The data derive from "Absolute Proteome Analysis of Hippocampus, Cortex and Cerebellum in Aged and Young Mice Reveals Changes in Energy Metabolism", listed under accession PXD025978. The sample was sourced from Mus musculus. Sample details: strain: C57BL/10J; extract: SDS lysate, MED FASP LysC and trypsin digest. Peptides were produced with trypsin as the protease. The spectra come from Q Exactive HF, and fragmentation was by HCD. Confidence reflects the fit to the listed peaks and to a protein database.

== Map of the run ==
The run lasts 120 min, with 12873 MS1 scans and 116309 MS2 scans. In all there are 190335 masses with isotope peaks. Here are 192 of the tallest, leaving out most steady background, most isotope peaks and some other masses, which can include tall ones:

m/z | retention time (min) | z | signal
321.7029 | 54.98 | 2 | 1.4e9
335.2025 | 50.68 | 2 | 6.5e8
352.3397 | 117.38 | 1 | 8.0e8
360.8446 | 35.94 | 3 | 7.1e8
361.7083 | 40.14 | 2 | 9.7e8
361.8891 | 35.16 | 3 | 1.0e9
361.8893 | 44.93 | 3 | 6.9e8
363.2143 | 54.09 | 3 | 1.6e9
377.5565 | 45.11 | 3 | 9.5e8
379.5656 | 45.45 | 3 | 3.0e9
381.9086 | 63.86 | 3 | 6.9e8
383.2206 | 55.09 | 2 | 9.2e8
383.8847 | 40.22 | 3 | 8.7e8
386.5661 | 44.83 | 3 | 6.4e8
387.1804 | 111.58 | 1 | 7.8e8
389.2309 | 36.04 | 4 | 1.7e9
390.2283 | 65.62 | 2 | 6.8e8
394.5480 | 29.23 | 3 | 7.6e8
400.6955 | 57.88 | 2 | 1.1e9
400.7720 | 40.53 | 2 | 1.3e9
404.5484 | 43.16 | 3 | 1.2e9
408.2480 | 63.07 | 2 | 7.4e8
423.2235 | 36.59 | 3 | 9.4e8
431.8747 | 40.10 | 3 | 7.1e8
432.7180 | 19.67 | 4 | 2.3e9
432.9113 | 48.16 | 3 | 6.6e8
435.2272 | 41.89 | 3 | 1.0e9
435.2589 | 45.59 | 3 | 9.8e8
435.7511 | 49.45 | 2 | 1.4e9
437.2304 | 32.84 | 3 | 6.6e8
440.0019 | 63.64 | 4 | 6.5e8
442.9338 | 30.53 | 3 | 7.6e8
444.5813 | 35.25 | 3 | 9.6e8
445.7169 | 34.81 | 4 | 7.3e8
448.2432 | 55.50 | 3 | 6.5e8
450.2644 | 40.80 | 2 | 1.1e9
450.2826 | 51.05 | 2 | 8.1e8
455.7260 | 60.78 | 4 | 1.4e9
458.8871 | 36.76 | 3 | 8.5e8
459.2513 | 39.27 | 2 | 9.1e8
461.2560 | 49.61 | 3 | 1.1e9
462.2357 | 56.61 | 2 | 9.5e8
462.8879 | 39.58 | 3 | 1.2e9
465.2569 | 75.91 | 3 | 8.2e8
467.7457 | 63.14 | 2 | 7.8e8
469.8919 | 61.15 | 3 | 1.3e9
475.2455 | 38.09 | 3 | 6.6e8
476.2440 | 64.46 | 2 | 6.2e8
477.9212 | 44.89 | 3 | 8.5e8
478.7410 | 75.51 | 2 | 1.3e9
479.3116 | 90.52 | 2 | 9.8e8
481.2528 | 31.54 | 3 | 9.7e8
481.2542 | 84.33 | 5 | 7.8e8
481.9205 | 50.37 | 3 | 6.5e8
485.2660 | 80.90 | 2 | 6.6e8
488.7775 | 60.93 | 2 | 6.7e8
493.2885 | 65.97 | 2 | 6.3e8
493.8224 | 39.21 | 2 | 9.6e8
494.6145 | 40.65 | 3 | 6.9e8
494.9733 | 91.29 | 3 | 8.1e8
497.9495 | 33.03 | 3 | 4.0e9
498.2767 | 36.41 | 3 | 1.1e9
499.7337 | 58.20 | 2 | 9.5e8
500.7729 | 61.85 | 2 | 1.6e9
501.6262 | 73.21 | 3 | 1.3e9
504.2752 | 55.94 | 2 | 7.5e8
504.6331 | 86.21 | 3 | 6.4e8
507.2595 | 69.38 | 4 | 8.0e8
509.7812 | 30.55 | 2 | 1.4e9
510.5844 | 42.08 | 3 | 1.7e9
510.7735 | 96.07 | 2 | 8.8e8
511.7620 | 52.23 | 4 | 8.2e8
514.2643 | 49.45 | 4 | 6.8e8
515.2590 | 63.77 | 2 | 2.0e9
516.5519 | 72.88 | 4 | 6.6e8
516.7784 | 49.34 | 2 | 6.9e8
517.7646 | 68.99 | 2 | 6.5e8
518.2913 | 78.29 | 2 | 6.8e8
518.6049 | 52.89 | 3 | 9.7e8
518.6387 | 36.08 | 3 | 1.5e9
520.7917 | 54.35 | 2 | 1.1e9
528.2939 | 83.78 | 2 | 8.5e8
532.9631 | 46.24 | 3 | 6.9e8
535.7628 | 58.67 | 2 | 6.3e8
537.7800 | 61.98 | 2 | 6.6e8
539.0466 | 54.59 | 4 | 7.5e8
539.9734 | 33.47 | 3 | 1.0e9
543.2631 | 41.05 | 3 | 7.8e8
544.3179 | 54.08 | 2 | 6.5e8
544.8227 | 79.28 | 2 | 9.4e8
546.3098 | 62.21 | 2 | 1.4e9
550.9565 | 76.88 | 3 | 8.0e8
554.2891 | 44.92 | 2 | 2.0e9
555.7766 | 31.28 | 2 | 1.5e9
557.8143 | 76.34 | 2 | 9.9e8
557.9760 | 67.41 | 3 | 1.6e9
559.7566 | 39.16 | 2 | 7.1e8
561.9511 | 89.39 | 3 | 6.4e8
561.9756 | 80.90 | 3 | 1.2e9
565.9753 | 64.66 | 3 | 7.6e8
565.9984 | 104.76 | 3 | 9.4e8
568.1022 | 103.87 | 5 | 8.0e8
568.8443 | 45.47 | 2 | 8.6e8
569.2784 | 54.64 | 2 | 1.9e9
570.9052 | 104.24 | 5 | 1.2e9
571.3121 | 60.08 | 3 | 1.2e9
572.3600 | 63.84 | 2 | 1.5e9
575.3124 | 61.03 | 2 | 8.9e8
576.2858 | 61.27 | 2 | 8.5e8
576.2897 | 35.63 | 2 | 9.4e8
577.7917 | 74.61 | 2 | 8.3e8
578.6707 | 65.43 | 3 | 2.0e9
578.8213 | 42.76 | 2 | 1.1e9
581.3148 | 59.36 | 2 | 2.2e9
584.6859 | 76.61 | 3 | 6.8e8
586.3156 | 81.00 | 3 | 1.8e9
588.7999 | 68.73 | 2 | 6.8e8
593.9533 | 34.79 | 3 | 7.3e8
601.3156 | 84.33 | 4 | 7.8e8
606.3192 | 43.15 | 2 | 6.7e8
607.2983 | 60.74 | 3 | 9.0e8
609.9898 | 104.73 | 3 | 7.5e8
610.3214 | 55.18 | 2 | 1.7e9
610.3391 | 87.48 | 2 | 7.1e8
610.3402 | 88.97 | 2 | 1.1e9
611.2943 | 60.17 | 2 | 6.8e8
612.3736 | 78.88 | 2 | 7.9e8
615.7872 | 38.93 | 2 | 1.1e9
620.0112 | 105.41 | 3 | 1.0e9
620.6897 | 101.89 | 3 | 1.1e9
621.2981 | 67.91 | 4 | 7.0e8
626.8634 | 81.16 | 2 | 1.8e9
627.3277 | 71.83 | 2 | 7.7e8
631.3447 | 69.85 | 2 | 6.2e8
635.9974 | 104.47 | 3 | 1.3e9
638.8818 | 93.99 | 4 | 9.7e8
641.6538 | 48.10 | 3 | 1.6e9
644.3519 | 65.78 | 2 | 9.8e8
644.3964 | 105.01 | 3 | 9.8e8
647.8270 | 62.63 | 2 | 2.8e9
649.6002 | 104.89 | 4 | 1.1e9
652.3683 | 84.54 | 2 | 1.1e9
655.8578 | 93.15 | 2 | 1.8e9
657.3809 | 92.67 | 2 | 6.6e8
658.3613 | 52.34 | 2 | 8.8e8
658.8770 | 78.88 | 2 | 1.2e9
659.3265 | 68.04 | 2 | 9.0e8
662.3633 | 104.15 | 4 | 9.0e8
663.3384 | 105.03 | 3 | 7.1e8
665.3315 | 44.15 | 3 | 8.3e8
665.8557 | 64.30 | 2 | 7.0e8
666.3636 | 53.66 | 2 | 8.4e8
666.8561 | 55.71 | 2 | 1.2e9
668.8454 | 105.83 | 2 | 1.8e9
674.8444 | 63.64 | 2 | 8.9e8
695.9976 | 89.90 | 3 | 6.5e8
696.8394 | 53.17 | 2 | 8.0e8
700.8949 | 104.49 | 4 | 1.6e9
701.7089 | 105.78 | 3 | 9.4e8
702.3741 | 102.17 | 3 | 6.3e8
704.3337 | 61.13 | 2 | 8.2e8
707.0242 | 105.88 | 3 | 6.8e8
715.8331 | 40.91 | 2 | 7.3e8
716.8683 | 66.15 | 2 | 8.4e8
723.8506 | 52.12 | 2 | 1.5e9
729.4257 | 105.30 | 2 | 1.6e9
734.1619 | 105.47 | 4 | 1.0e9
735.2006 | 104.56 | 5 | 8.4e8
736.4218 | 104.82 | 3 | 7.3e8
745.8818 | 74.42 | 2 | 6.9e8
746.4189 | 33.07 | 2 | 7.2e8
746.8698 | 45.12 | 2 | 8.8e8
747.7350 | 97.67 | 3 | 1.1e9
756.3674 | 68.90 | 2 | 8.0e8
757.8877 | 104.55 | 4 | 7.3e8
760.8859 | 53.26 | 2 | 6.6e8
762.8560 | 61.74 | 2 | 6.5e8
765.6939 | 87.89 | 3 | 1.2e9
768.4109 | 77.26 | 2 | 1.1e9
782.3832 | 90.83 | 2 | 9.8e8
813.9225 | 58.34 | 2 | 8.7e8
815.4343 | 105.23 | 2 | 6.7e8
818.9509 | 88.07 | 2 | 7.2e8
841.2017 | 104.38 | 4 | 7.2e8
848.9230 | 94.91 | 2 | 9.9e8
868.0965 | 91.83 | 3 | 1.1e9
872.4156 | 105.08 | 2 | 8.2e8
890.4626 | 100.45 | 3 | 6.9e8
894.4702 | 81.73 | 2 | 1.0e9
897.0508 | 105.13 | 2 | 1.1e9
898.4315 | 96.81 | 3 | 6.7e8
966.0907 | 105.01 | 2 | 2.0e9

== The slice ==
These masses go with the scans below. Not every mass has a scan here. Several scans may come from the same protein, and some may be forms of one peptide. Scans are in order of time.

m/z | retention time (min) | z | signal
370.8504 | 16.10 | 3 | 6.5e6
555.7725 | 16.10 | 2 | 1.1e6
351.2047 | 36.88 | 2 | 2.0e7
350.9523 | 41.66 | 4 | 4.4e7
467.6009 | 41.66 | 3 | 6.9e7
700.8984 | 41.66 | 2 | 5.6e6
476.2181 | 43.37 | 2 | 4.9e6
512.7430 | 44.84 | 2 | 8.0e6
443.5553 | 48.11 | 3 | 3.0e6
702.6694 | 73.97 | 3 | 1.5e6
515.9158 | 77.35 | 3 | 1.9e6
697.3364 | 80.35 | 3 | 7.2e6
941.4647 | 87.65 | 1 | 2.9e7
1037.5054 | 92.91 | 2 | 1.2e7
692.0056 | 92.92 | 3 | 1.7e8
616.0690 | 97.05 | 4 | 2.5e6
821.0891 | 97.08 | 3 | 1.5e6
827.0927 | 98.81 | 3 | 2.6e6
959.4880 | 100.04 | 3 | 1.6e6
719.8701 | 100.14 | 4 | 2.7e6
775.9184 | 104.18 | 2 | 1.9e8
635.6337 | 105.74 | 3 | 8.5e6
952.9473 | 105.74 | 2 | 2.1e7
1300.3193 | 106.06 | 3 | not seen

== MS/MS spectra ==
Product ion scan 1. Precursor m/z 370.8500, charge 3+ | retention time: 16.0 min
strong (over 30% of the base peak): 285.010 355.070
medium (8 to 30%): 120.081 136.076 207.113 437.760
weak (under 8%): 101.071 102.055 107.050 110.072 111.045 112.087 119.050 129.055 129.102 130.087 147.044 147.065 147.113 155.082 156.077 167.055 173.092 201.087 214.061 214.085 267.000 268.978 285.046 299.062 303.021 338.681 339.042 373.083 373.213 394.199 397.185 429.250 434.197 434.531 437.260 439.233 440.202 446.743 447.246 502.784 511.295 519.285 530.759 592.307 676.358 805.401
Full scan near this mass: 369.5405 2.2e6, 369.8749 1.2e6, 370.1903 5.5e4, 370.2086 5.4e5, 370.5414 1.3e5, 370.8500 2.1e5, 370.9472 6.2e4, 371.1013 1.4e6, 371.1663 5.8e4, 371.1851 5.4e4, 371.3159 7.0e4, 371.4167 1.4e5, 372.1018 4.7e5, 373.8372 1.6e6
Suggested sequence: AYAEGMNRAK
Chance of being right: 0.90
Source protein: Citrate synthase, mitochondrial (Cs, Q9CZU6)
Peak assignments: 102.06 -> imm E, 112.09 -> imm R-NH3, 129.10 -> y1-H2O, 130.09 -> y1-NH3, 136.08 -> imm Y, 147.11 -> y1, 207.11 -> a2, 338.68 -> y6^2, 394.20 -> y7-H2O^2, 676.36 -> y6, 805.40 -> y7

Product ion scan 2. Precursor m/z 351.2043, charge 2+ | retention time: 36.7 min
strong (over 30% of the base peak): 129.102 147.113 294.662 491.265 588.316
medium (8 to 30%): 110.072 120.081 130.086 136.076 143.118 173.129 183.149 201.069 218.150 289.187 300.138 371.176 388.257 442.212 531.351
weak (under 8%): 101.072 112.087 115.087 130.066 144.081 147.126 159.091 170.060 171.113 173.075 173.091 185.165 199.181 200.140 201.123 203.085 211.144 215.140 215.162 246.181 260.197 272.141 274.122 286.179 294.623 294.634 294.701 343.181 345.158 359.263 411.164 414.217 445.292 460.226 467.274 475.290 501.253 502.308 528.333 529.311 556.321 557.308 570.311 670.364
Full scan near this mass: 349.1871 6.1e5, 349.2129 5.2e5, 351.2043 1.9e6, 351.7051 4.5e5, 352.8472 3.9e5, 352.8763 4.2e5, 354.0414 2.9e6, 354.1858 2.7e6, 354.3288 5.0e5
Suggested sequence: LPCVAAK
Chance of being right: 0.98
Source protein: Citrate synthase, mitochondrial (Cs, Q9CZU6)
Peak assignments: 129.10 -> y1-H2O, 130.09 -> y1-NH3, 143.12 -> int VA-CO, 147.11 -> y1, 171.11 -> int VA, 173.08 -> int PC-CO, 183.15 -> a2, 200.14 -> y2-H2O, 201.07 -> int PC, 201.12 -> y2-NH3, 203.09 -> int CV, 211.14 -> b2, 218.15 -> y2, 274.12 -> int CVA, 289.19 -> y3, 294.66 -> y6^2, 300.14 -> int PCV, 345.16 -> int CVAA, 371.18 -> int PCVA, 388.26 -> y4, 442.21 -> int PCVAA, 491.27 -> y5, 588.32 -> y6

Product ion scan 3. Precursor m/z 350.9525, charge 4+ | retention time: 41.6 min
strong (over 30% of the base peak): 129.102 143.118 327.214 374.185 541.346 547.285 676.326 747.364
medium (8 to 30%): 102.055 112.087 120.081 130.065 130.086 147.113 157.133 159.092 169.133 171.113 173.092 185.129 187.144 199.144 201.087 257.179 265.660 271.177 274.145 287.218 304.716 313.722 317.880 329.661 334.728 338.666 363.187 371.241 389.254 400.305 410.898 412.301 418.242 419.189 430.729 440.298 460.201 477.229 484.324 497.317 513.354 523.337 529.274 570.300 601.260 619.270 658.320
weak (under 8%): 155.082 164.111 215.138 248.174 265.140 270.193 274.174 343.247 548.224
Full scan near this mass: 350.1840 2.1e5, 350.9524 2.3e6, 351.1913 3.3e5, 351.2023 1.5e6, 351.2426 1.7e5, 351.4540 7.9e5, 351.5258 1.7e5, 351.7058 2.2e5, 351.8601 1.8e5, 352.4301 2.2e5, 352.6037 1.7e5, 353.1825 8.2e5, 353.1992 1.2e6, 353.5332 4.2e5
Suggested sequence: GIRLTIAEERDK
Chance of being right: 0.99
Source protein: Small ribosomal subunit protein eS4 (Rps4x, P62702)
Peak assignments: 102.06 -> imm E, 112.09 -> imm R-NH3, 129.10 -> y1-H2O, 130.09 -> y1-NH3, 143.12 -> a2, 147.11 -> y1, 157.13 -> int IA-CO, 164.11 -> b3^2, 171.11 -> b2, 173.09 -> int AE-CO, 185.13 -> int IA, 187.14 -> int LT-CO, 201.09 -> int AE, 215.14 -> int LT, 265.14 -> y4-H2O^2, 270.19 -> int IR, 271.18 -> b5^2, 274.15 -> y4^2, 327.21 -> b3, 329.66 -> y5-H2O^2, 338.67 -> y5^2, 371.24 -> int RLT, 374.19 -> y6^2, 410.90 -> y10^3, 412.30 -> a4, 418.24 -> y3, 430.73 -> y7^2, 440.30 -> b4, 484.32 -> int IRLT, 513.35 -> a5, 523.34 -> b5-H2O, 529.27 -> y4-H2O, 541.35 -> b5, 547.29 -> y4, 658.32 -> y5-H2O, 676.33 -> y5, 747.36 -> y6

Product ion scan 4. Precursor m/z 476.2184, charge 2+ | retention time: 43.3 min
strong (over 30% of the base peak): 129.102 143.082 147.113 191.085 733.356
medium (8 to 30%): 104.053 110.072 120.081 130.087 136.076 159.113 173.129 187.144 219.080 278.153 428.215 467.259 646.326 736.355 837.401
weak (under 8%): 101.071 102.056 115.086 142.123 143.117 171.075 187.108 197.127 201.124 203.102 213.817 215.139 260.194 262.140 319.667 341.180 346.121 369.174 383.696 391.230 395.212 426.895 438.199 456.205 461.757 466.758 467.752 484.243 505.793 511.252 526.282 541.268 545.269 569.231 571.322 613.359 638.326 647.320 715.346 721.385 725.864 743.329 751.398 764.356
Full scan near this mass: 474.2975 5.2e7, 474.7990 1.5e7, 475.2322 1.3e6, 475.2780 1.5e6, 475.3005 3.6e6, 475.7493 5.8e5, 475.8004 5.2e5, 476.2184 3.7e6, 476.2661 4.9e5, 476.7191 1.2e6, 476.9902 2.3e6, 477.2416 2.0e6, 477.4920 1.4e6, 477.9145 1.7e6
Suggested sequence: SMSTD(-h2o)GLMK
Chance of being right: 0.80
Not ruled out: SMST(-h2o)DGLMK, 0.05
Too few site-determining ions to place the modification firmly.
Source protein: Citrate synthase, mitochondrial (Cs, Q9CZU6)
Peak assignments, assuming the first: 104.05 -> imm M, 129.10 -> y1-H2O, 130.09 -> y1-NH3, 147.11 -> y1, 191.09 -> a2, 219.08 -> b2, 278.15 -> y2, 369.17 -> int TD(-h2o)GL, 391.23 -> y3, 545.27 -> y5, 646.33 -> y6, 715.35 -> y7-H2O, 733.36 -> y7

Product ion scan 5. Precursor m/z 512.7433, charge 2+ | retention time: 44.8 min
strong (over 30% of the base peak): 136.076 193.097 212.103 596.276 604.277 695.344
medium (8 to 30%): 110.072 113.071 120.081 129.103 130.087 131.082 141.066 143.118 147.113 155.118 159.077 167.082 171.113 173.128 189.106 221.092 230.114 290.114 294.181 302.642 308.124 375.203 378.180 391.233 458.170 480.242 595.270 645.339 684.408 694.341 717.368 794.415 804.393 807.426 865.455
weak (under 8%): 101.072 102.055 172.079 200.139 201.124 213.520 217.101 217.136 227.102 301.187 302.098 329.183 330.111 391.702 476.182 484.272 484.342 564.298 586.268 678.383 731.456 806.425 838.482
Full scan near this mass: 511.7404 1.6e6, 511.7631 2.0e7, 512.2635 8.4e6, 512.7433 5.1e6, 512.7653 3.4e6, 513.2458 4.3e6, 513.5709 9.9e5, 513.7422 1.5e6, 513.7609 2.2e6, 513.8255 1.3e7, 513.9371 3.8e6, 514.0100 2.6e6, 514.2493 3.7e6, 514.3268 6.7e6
Suggested sequence: GYSIPECQK
Chance of being right: 0.99
Source protein: Citrate synthase, mitochondrial (Cs, Q9CZU6)
Peak assignments: 101.07 -> imm Q, 102.06 -> imm E, 129.10 -> y1-H2O, 130.09 -> y1-NH3, 136.08 -> imm Y, 147.11 -> y1, 193.10 -> a2, 221.09 -> b2, 290.11 -> b3-H2O, 302.64 -> y5^2, 308.12 -> b3, 330.11 -> int PEC, 378.18 -> y3, 458.17 -> int PECQ, 586.27 -> y5-H2O, 604.28 -> y5, 717.37 -> y6, 804.39 -> y7

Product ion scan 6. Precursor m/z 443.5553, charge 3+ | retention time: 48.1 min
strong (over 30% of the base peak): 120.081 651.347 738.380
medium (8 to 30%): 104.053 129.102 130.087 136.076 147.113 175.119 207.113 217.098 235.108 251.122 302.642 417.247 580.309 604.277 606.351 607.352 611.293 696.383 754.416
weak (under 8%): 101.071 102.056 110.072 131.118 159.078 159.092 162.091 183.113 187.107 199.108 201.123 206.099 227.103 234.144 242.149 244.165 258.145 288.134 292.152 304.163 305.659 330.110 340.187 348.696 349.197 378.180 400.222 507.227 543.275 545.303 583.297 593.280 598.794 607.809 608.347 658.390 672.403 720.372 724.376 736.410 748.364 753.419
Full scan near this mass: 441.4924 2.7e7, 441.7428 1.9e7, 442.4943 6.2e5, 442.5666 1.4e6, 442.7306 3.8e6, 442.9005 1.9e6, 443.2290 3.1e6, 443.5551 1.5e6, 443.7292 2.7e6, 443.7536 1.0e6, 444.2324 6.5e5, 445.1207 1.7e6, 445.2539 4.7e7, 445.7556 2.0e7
Suggested sequence: FRGYSIPECQK via the M+1 peak
Chance of being right: 0.99
Source protein: Citrate synthase, mitochondrial (Cs, Q9CZU6)
Peak assignments: 101.07 -> imm Q, 102.06 -> imm E, 120.08 -> imm F, 129.10 -> y1-H2O, 130.09 -> y1-NH3, 136.08 -> imm Y, 147.11 -> y1, 258.15 -> y2-NH3, 302.64 -> y5^2, 330.11 -> int PEC, 340.19 -> int IPE, 378.18 -> y3, 507.23 -> y4, 583.30 -> a5, 593.28 -> b5-H2O, 604.28 -> y5, 611.29 -> b5, 696.38 -> a6, 724.38 -> b6

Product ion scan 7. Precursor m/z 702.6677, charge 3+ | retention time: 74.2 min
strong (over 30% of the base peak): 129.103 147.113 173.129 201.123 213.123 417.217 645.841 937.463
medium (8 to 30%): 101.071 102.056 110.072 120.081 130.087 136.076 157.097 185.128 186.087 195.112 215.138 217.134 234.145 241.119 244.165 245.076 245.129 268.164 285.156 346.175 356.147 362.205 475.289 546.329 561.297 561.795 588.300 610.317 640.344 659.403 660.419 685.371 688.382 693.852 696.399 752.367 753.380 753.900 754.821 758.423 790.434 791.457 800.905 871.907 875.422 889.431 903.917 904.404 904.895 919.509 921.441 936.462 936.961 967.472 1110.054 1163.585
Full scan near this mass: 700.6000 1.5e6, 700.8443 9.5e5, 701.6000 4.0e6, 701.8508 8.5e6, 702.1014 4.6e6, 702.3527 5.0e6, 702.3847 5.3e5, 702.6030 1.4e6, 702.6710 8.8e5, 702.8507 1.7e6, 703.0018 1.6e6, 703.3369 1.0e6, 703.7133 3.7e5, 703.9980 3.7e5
Suggested sequence: TVVGQITVDM(ox)MYGGM(ox)RGMK
Chance of being right: 0.30
Not ruled out: TVVGQITVDMM(ox)YGGM(ox)RGMK, 0.30; TVVGQITVDM(ox)MYGGMRGM(ox)K, 0.10; TVVGQITVDMM(ox)YGGMRGM(ox)K, 0.10
Too few site-determining ions to place the modification firmly.
Source protein: Citrate synthase, mitochondrial (Cs, Q9CZU6)
Peak assignments, assuming the first: 101.07 -> imm Q, 129.10 -> y1-H2O, 130.09 -> y1-NH3, 136.08 -> imm Y, 147.11 -> y1, 173.13 -> a2, 201.12 -> b2, 285.16 -> int VGQ, 752.37 -> y7, 754.82 -> y13^2, 871.91 -> y16-CH4SO^2, 903.92 -> y16^2

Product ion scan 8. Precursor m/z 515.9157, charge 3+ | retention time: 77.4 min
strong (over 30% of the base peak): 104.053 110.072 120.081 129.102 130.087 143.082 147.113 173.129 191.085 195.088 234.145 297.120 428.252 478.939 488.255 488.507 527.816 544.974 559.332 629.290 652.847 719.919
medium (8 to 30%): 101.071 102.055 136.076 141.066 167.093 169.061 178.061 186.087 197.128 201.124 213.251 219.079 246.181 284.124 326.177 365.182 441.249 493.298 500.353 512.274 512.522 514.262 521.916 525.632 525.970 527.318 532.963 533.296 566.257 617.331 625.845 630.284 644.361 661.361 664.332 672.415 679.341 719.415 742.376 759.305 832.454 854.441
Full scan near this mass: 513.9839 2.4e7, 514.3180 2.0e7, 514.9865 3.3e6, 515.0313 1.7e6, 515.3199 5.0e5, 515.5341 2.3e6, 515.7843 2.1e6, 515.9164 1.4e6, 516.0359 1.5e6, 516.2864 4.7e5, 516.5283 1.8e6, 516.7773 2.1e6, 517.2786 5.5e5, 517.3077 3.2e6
Suggested sequence: SMSTDGLMKFVDSK
Chance of being right: 0.90
Source protein: Citrate synthase, mitochondrial (Cs, Q9CZU6)
Peak assignments: 104.05 -> imm M, 120.08 -> imm F, 129.10 -> y1-H2O, 130.09 -> y1-NH3, 147.11 -> y1, 191.09 -> a2, 219.08 -> b2, 234.15 -> y2, 664.33 -> y12^2, 854.44 -> y7

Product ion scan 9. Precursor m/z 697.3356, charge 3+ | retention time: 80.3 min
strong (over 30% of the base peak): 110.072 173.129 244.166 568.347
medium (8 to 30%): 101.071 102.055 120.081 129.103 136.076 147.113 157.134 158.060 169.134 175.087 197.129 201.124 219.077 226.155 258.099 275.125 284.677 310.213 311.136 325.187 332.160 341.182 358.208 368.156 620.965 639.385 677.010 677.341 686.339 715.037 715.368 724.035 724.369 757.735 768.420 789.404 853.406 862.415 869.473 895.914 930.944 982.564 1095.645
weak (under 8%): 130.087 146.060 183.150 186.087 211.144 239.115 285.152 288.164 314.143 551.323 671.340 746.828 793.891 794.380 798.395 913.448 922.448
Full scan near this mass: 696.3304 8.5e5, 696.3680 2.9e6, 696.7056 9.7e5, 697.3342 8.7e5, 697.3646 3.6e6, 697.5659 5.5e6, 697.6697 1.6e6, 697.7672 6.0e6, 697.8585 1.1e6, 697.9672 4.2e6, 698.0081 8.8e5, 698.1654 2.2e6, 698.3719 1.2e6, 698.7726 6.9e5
Suggested sequence: TVVGQITVDMM(ox)YGGMRGMK
Chance of being right: 0.25
Not ruled out: TVVGQITVDM(ox)MYGGMRGMK, 0.20; TVVGQITVDMMYGGM(ox)RGMK, 0.10
Too few site-determining ions to place the modification firmly.
Source protein: Citrate synthase, mitochondrial (Cs, Q9CZU6), if the peptide is right
Peak assignments, assuming the first: 101.07 -> imm Q, 129.10 -> y1-H2O, 130.09 -> y1-NH3, 136.08 -> imm Y, 147.11 -> y1, 173.13 -> a2, 201.12 -> b2, 746.83 -> y13^2, 895.91 -> y16^2

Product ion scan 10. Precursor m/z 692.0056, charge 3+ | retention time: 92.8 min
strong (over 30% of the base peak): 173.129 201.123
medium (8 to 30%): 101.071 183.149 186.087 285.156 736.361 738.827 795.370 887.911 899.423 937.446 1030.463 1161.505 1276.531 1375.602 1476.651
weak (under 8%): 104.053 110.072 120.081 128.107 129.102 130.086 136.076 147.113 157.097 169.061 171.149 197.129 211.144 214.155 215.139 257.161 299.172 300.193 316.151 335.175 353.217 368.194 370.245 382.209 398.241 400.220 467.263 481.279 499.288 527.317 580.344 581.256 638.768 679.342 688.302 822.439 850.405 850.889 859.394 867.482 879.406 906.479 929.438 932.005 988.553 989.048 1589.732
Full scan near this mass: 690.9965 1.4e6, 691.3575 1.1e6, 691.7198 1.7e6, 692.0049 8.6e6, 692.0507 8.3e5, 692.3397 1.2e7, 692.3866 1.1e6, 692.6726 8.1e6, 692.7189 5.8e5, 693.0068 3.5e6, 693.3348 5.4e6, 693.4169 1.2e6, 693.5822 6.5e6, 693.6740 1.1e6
Suggested sequence: TVVGQITVDMMYGGMRGMK
Chance of being right: 0.99
Source protein: Citrate synthase, mitochondrial (Cs, Q9CZU6)
Peak assignments: 101.07 -> imm Q, 104.05 -> imm M, 129.10 -> y1-H2O, 130.09 -> y1-NH3, 136.08 -> imm Y, 147.11 -> y1, 157.10 -> int VG, 173.13 -> a2, 186.09 -> int GQ, 197.13 -> int IT-H2O, 201.12 -> b2, 215.14 -> int IT, 285.16 -> int VGQ, 299.17 -> int GQI, 300.19 -> b3, 316.15 -> int TVD, 335.18 -> y3, 398.24 -> int VGQI, 400.22 -> int GQIT, 467.26 -> b5-H2O, 580.34 -> b6-H2O, 581.26 -> y10^2, 638.77 -> y11^2, 679.34 -> y6, 688.30 -> y12^2, 736.36 -> y7, 738.83 -> y13^2, 795.37 -> y14^2, 850.89 -> y15-NH3^2, 859.39 -> y15^2, 887.91 -> y16^2, 899.42 -> y8, 937.45 -> y17^2, 1030.46 -> y9, 1161.51 -> y10, 1276.53 -> y11, 1375.60 -> y12, 1476.65 -> y13, 1589.73 -> y14

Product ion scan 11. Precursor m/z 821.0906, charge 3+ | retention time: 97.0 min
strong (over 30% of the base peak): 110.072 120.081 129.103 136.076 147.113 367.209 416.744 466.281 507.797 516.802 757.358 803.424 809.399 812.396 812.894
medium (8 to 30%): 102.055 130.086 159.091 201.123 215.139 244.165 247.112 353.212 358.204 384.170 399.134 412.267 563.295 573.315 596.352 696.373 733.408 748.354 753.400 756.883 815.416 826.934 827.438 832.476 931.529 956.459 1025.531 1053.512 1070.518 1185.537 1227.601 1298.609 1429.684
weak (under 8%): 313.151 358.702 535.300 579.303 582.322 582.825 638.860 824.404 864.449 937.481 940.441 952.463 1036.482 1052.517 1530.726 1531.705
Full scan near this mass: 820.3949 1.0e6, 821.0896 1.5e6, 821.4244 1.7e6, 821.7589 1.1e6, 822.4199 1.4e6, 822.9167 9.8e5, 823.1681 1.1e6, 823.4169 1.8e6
Suggested sequence: RAALPSHVVTMLDNFPTNLHPM
Chance of being right: 0.99
Source protein: Citrate synthase, mitochondrial (Cs, Q9CZU6)
Peak assignments: 110.07 -> imm H, 120.08 -> imm F, 201.12 -> int VT, 247.11 -> y2, 313.15 -> int PTN, 358.20 -> b7-H2O^2, 358.70 -> b7-NH3^2, 367.21 -> b7^2, 384.17 -> y3, 412.27 -> b4, 416.74 -> b8^2, 466.28 -> b9^2, 507.80 -> b10-H2O^2, 516.80 -> b10^2, 563.30 -> int PTNLH, 573.32 -> b11-H2O^2, 582.32 -> b11^2, 582.83 -> b11^2 iso1, 596.35 -> b6, 638.86 -> b12^2, 696.37 -> b13^2, 733.41 -> b7, 753.40 -> b14^2, 809.40 -> y7, 815.42 -> p-NH3^3, 826.93 -> b15^2, 827.44 -> b15^2 iso1, 832.48 -> b8, 956.46 -> y8, 1070.52 -> y9, 1185.54 -> y10, 1298.61 -> y11, 1530.73 -> y13

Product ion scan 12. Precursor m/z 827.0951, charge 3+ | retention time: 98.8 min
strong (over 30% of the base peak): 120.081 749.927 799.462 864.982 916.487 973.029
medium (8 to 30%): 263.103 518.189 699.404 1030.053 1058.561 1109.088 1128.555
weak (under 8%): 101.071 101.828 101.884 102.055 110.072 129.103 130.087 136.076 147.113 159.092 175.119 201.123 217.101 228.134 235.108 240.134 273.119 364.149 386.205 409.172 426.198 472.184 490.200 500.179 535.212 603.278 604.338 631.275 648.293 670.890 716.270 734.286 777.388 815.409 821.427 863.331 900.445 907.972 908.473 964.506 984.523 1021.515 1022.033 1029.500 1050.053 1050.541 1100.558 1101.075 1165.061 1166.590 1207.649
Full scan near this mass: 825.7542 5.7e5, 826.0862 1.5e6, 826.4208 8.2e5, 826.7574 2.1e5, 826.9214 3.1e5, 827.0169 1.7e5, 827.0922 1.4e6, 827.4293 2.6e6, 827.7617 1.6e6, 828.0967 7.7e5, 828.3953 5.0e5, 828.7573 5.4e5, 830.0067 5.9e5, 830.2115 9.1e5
Suggested sequence: FDTGNLCMVTGGANLGRIGVITNR
Chance of being right: 0.99
Source protein: Small ribosomal subunit protein eS4 (Rps4x, P62702)
Peak assignments: 120.08 -> imm F, 175.12 -> y1, 201.12 -> int VT, 217.10 -> int LC, 228.13 -> int NL, 235.11 -> a2, 263.10 -> b2, 273.12 -> int TGN, 364.15 -> b3, 386.21 -> int TGNL, 518.19 -> b5-NH3, 535.21 -> b5, 631.28 -> b6-NH3, 670.89 -> y13^2, 699.40 -> y14^2, 734.29 -> b7-NH3, 749.93 -> y15^2, 799.46 -> y16^2, 864.98 -> y17^2, 907.97 -> y18-NH3^2, 908.47 -> y18-NH3^2 iso1, 916.49 -> y18^2, 964.51 -> y19-NH3^2, 973.03 -> y19^2, 1030.05 -> y20^2, 1050.05 -> y21-NH3^2, 1058.56 -> y21^2, 1109.09 -> y22^2, 1166.59 -> y23^2

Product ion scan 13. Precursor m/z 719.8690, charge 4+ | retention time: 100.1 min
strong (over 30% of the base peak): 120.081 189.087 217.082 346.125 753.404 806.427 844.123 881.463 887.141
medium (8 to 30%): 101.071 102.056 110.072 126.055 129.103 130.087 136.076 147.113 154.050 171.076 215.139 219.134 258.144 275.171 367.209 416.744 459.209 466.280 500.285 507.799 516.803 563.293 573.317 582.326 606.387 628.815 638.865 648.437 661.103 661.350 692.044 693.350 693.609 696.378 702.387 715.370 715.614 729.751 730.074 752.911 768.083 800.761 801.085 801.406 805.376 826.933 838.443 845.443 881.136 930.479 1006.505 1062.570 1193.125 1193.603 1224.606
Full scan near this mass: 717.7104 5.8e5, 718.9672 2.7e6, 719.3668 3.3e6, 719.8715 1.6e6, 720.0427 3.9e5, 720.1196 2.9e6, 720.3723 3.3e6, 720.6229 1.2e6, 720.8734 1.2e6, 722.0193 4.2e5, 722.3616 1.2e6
Relative to scan 11, this peptide measures about 415.20 Da heavier. Shared peaks include that scan's b8^2, b9^2, b10^2, b11^2, b12^2, b13^2, b14^2 and b15^2. Shifted by that mass: scan 11's y7 to 1224.61 (y11 here).
Suggested sequence: RAALPSHVVTMLDNFPTNLHPMSQLS
Chance of being right: 0.90
Source protein: Citrate synthase, mitochondrial (Cs, Q9CZU6)
Peak assignments: 101.07 -> imm Q, 110.07 -> imm H, 120.08 -> imm F, 219.13 -> y2, 367.21 -> b7^2, 416.74 -> b8^2, 466.28 -> b9^2, 507.80 -> b10-H2O^2, 516.80 -> b10^2, 563.29 -> int PTNLH, 573.32 -> b11-H2O^2, 582.33 -> b11^2, 638.87 -> b12^2, 696.38 -> b13^2, 715.37 -> p-H2O^4, 715.61 -> p-NH3^4, 753.40 -> b14^2, 826.93 -> b15^2, 1224.61 -> y11

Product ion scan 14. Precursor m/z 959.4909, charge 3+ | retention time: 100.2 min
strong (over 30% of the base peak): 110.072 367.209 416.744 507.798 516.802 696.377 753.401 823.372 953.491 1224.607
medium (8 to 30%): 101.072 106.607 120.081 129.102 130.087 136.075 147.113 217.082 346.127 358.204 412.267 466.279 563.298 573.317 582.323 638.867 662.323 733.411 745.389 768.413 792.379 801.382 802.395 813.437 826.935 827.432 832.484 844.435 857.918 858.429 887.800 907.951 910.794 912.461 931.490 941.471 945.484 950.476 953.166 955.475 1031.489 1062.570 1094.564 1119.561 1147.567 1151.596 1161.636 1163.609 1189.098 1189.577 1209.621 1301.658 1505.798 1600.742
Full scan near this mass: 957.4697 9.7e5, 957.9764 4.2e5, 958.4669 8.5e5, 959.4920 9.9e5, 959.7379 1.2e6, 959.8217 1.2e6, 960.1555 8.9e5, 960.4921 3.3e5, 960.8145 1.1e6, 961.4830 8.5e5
Same neutral mass as scan 13, at another charge and at about the same time. The peaks in common include scan 13's b9^2, b10^2, b11^2, b12^2, b13^2, b14^2, b15^2 and y11.
Suggested sequence: RAALPSHVVTMLDNFPTNLHPMSQLS
Chance of being right: 0.90
Source protein: Citrate synthase, mitochondrial (Cs, Q9CZU6)
Peak assignments: 101.07 -> imm Q, 110.07 -> imm H, 120.08 -> imm F, 358.20 -> b7-H2O^2, 367.21 -> b7^2, 412.27 -> b4, 416.74 -> b8^2, 466.28 -> b9^2, 507.80 -> b10-H2O^2, 516.80 -> b10^2, 563.30 -> int PTNLH, 573.32 -> b11-H2O^2, 582.32 -> b11^2, 638.87 -> b12^2, 662.32 -> y6, 696.38 -> b13^2, 733.41 -> b7, 753.40 -> b14^2, 826.94 -> b15^2, 827.43 -> b15^2 iso1, 832.48 -> b8, 912.46 -> y8, 953.49 -> p-H2O^3, 1224.61 -> y11, 1505.80 -> b14, 1600.74 -> y14

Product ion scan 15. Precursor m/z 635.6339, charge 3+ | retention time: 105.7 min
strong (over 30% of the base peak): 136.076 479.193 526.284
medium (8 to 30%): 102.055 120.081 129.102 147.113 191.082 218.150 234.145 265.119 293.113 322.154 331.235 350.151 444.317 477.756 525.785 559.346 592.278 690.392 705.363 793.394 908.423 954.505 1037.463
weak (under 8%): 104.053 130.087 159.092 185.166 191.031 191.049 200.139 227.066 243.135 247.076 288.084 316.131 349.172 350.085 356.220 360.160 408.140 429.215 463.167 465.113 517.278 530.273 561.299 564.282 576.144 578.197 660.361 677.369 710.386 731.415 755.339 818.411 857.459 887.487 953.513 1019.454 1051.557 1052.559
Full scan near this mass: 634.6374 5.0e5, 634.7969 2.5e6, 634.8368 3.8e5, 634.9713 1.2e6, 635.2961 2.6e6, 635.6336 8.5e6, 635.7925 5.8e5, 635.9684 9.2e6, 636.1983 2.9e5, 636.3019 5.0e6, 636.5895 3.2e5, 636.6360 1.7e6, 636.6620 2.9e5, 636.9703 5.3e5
Suggested sequence: YWELIYEDCMDLIAK
Chance of being right: 0.99
Source protein: Citrate synthase, mitochondrial (Cs, Q9CZU6)
Peak assignments: 102.06 -> imm E, 104.05 -> imm M, 129.10 -> y1-H2O, 130.09 -> y1-NH3, 136.08 -> imm Y, 147.11 -> y1, 159.09 -> imm W, 200.14 -> y2-H2O, 218.15 -> y2, 243.14 -> int EL, 247.08 -> int MD, 265.12 -> int YE-CO, 293.11 -> int YE, 316.13 -> int WE, 322.15 -> a2, 331.24 -> y3, 350.09 -> int DCM, 350.15 -> b2, 356.22 -> int ELI, 360.16 -> int MDL, 408.14 -> int YED, 429.22 -> int WEL, 444.32 -> y4, 463.17 -> int CMDL, 465.11 -> int DCMD, 479.19 -> b3, 559.35 -> y5, 564.28 -> a4, 592.28 -> b4, 677.37 -> a5, 690.39 -> y6, 705.36 -> b5, 793.39 -> y7, 908.42 -> y8, 1019.45 -> y9-H2O, 1037.46 -> y9

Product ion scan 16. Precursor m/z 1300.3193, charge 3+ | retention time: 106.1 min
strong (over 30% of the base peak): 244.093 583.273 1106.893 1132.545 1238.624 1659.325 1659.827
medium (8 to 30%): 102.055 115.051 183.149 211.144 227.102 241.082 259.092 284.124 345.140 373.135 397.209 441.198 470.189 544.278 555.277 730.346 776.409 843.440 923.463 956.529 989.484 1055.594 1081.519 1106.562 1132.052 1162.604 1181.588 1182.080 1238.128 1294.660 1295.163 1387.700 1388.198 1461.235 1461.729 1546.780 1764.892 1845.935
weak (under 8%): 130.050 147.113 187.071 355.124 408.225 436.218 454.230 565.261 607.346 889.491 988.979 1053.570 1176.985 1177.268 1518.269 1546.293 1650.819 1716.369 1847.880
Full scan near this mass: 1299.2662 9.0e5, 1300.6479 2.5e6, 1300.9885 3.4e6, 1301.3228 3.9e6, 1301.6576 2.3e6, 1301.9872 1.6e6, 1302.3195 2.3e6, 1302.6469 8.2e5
Suggested sequence: GGKEPLPEGLFWLLVTGQMPTEEQVSWLSQEWVK
Chance of being right: 0.90
Source protein: a variant or close relative of Citrate synthase, mitochondrial (Cs, Q9CZU6)
Peak assignments: 102.06 -> imm E, 115.05 -> b2, 147.11 -> y1, 284.12 -> int PEG, 345.14 -> int SQE, 397.21 -> int LPEG, 544.28 -> y4-NH3, 607.35 -> int PLPEGL, 776.41 -> y6, 889.49 -> y7, 923.46 -> y15^2, 988.98 -> y16^2, 989.48 -> y16^2 iso1, 1081.52 -> y18^2, 1132.05 -> y19^2, 1132.55 -> y19^2 iso1, 1162.60 -> y9, 1181.59 -> y20^2, 1182.08 -> y20^2 iso1, 1238.13 -> y21^2, 1238.62 -> y21^2 iso1, 1294.66 -> y22^2, 1295.16 -> y22^2 iso1, 1387.70 -> y23^2, 1388.20 -> y23^2 iso1, 1461.24 -> y24^2, 1461.73 -> y24^2 iso1, 1546.29 -> y26^2, 1650.82 -> y28-NH3^2, 1659.33 -> y28^2, 1659.83 -> y28^2 iso1, 1845.94 -> y15

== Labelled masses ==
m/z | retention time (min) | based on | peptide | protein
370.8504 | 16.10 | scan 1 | AYAEGMNRAK | Cs
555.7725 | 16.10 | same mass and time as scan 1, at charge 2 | AYAEGMNRAK | Cs
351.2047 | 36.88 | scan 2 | LPCVAAK | Cs
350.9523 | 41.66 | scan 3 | GIRLTIAEERDK | Rps4x
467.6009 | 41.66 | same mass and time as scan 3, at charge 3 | GIRLTIAEERDK | Rps4x
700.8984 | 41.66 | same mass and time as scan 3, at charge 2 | GIRLTIAEERDK | Rps4x
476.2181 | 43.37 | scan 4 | SMSTD(-h2o)GLMK (site uncertain) | Cs
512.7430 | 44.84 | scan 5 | GYSIPECQK | Cs
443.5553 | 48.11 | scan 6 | FRGYSIPECQK via the M+1 peak | Cs
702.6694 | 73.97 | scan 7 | TVVGQITVDM(ox)MYGGM(ox)RGMK (site uncertain) | Cs
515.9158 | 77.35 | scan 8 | SMSTDGLMKFVDSK | Cs
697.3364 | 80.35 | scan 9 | TVVGQITVDMM(ox)YGGMRGMK (only a guess) | Cs, if the peptide is right
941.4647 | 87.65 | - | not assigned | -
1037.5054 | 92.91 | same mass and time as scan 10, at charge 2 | TVVGQITVDMMYGGMRGMK | Cs
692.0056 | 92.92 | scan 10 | TVVGQITVDMMYGGMRGMK | Cs
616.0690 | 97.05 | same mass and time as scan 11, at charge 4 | RAALPSHVVTMLDNFPTNLHPM | Cs
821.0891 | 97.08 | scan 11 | RAALPSHVVTMLDNFPTNLHPM | Cs
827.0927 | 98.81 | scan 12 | FDTGNLCMVTGGANLGRIGVITNR | Rps4x
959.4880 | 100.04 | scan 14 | RAALPSHVVTMLDNFPTNLHPMSQLS | Cs
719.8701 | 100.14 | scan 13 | RAALPSHVVTMLDNFPTNLHPMSQLS | Cs
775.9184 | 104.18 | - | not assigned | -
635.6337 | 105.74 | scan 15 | YWELIYEDCMDLIAK | Cs
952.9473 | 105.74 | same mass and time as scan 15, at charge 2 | YWELIYEDCMDLIAK | Cs
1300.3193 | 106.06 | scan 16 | GGKEPLPEGLFWLLVTGQMPTEEQVSWLSQEWVK | a variant or close relative of Cs

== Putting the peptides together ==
- Scans 1, 2, 4, 5, 6, 7, 8, 10, 11, 13, 14, 15 and 16: 11 peptides of Citrate synthase, mitochondrial (Cs, Q9CZU6) or of its close relatives. Scan 9 may belong here too.
- Scans 3 and 12: 2 peptides of Small ribosomal subunit protein eS4 (Rps4x, P62702). These scans cover residues 175-198 and 243-254 of its 263 residues.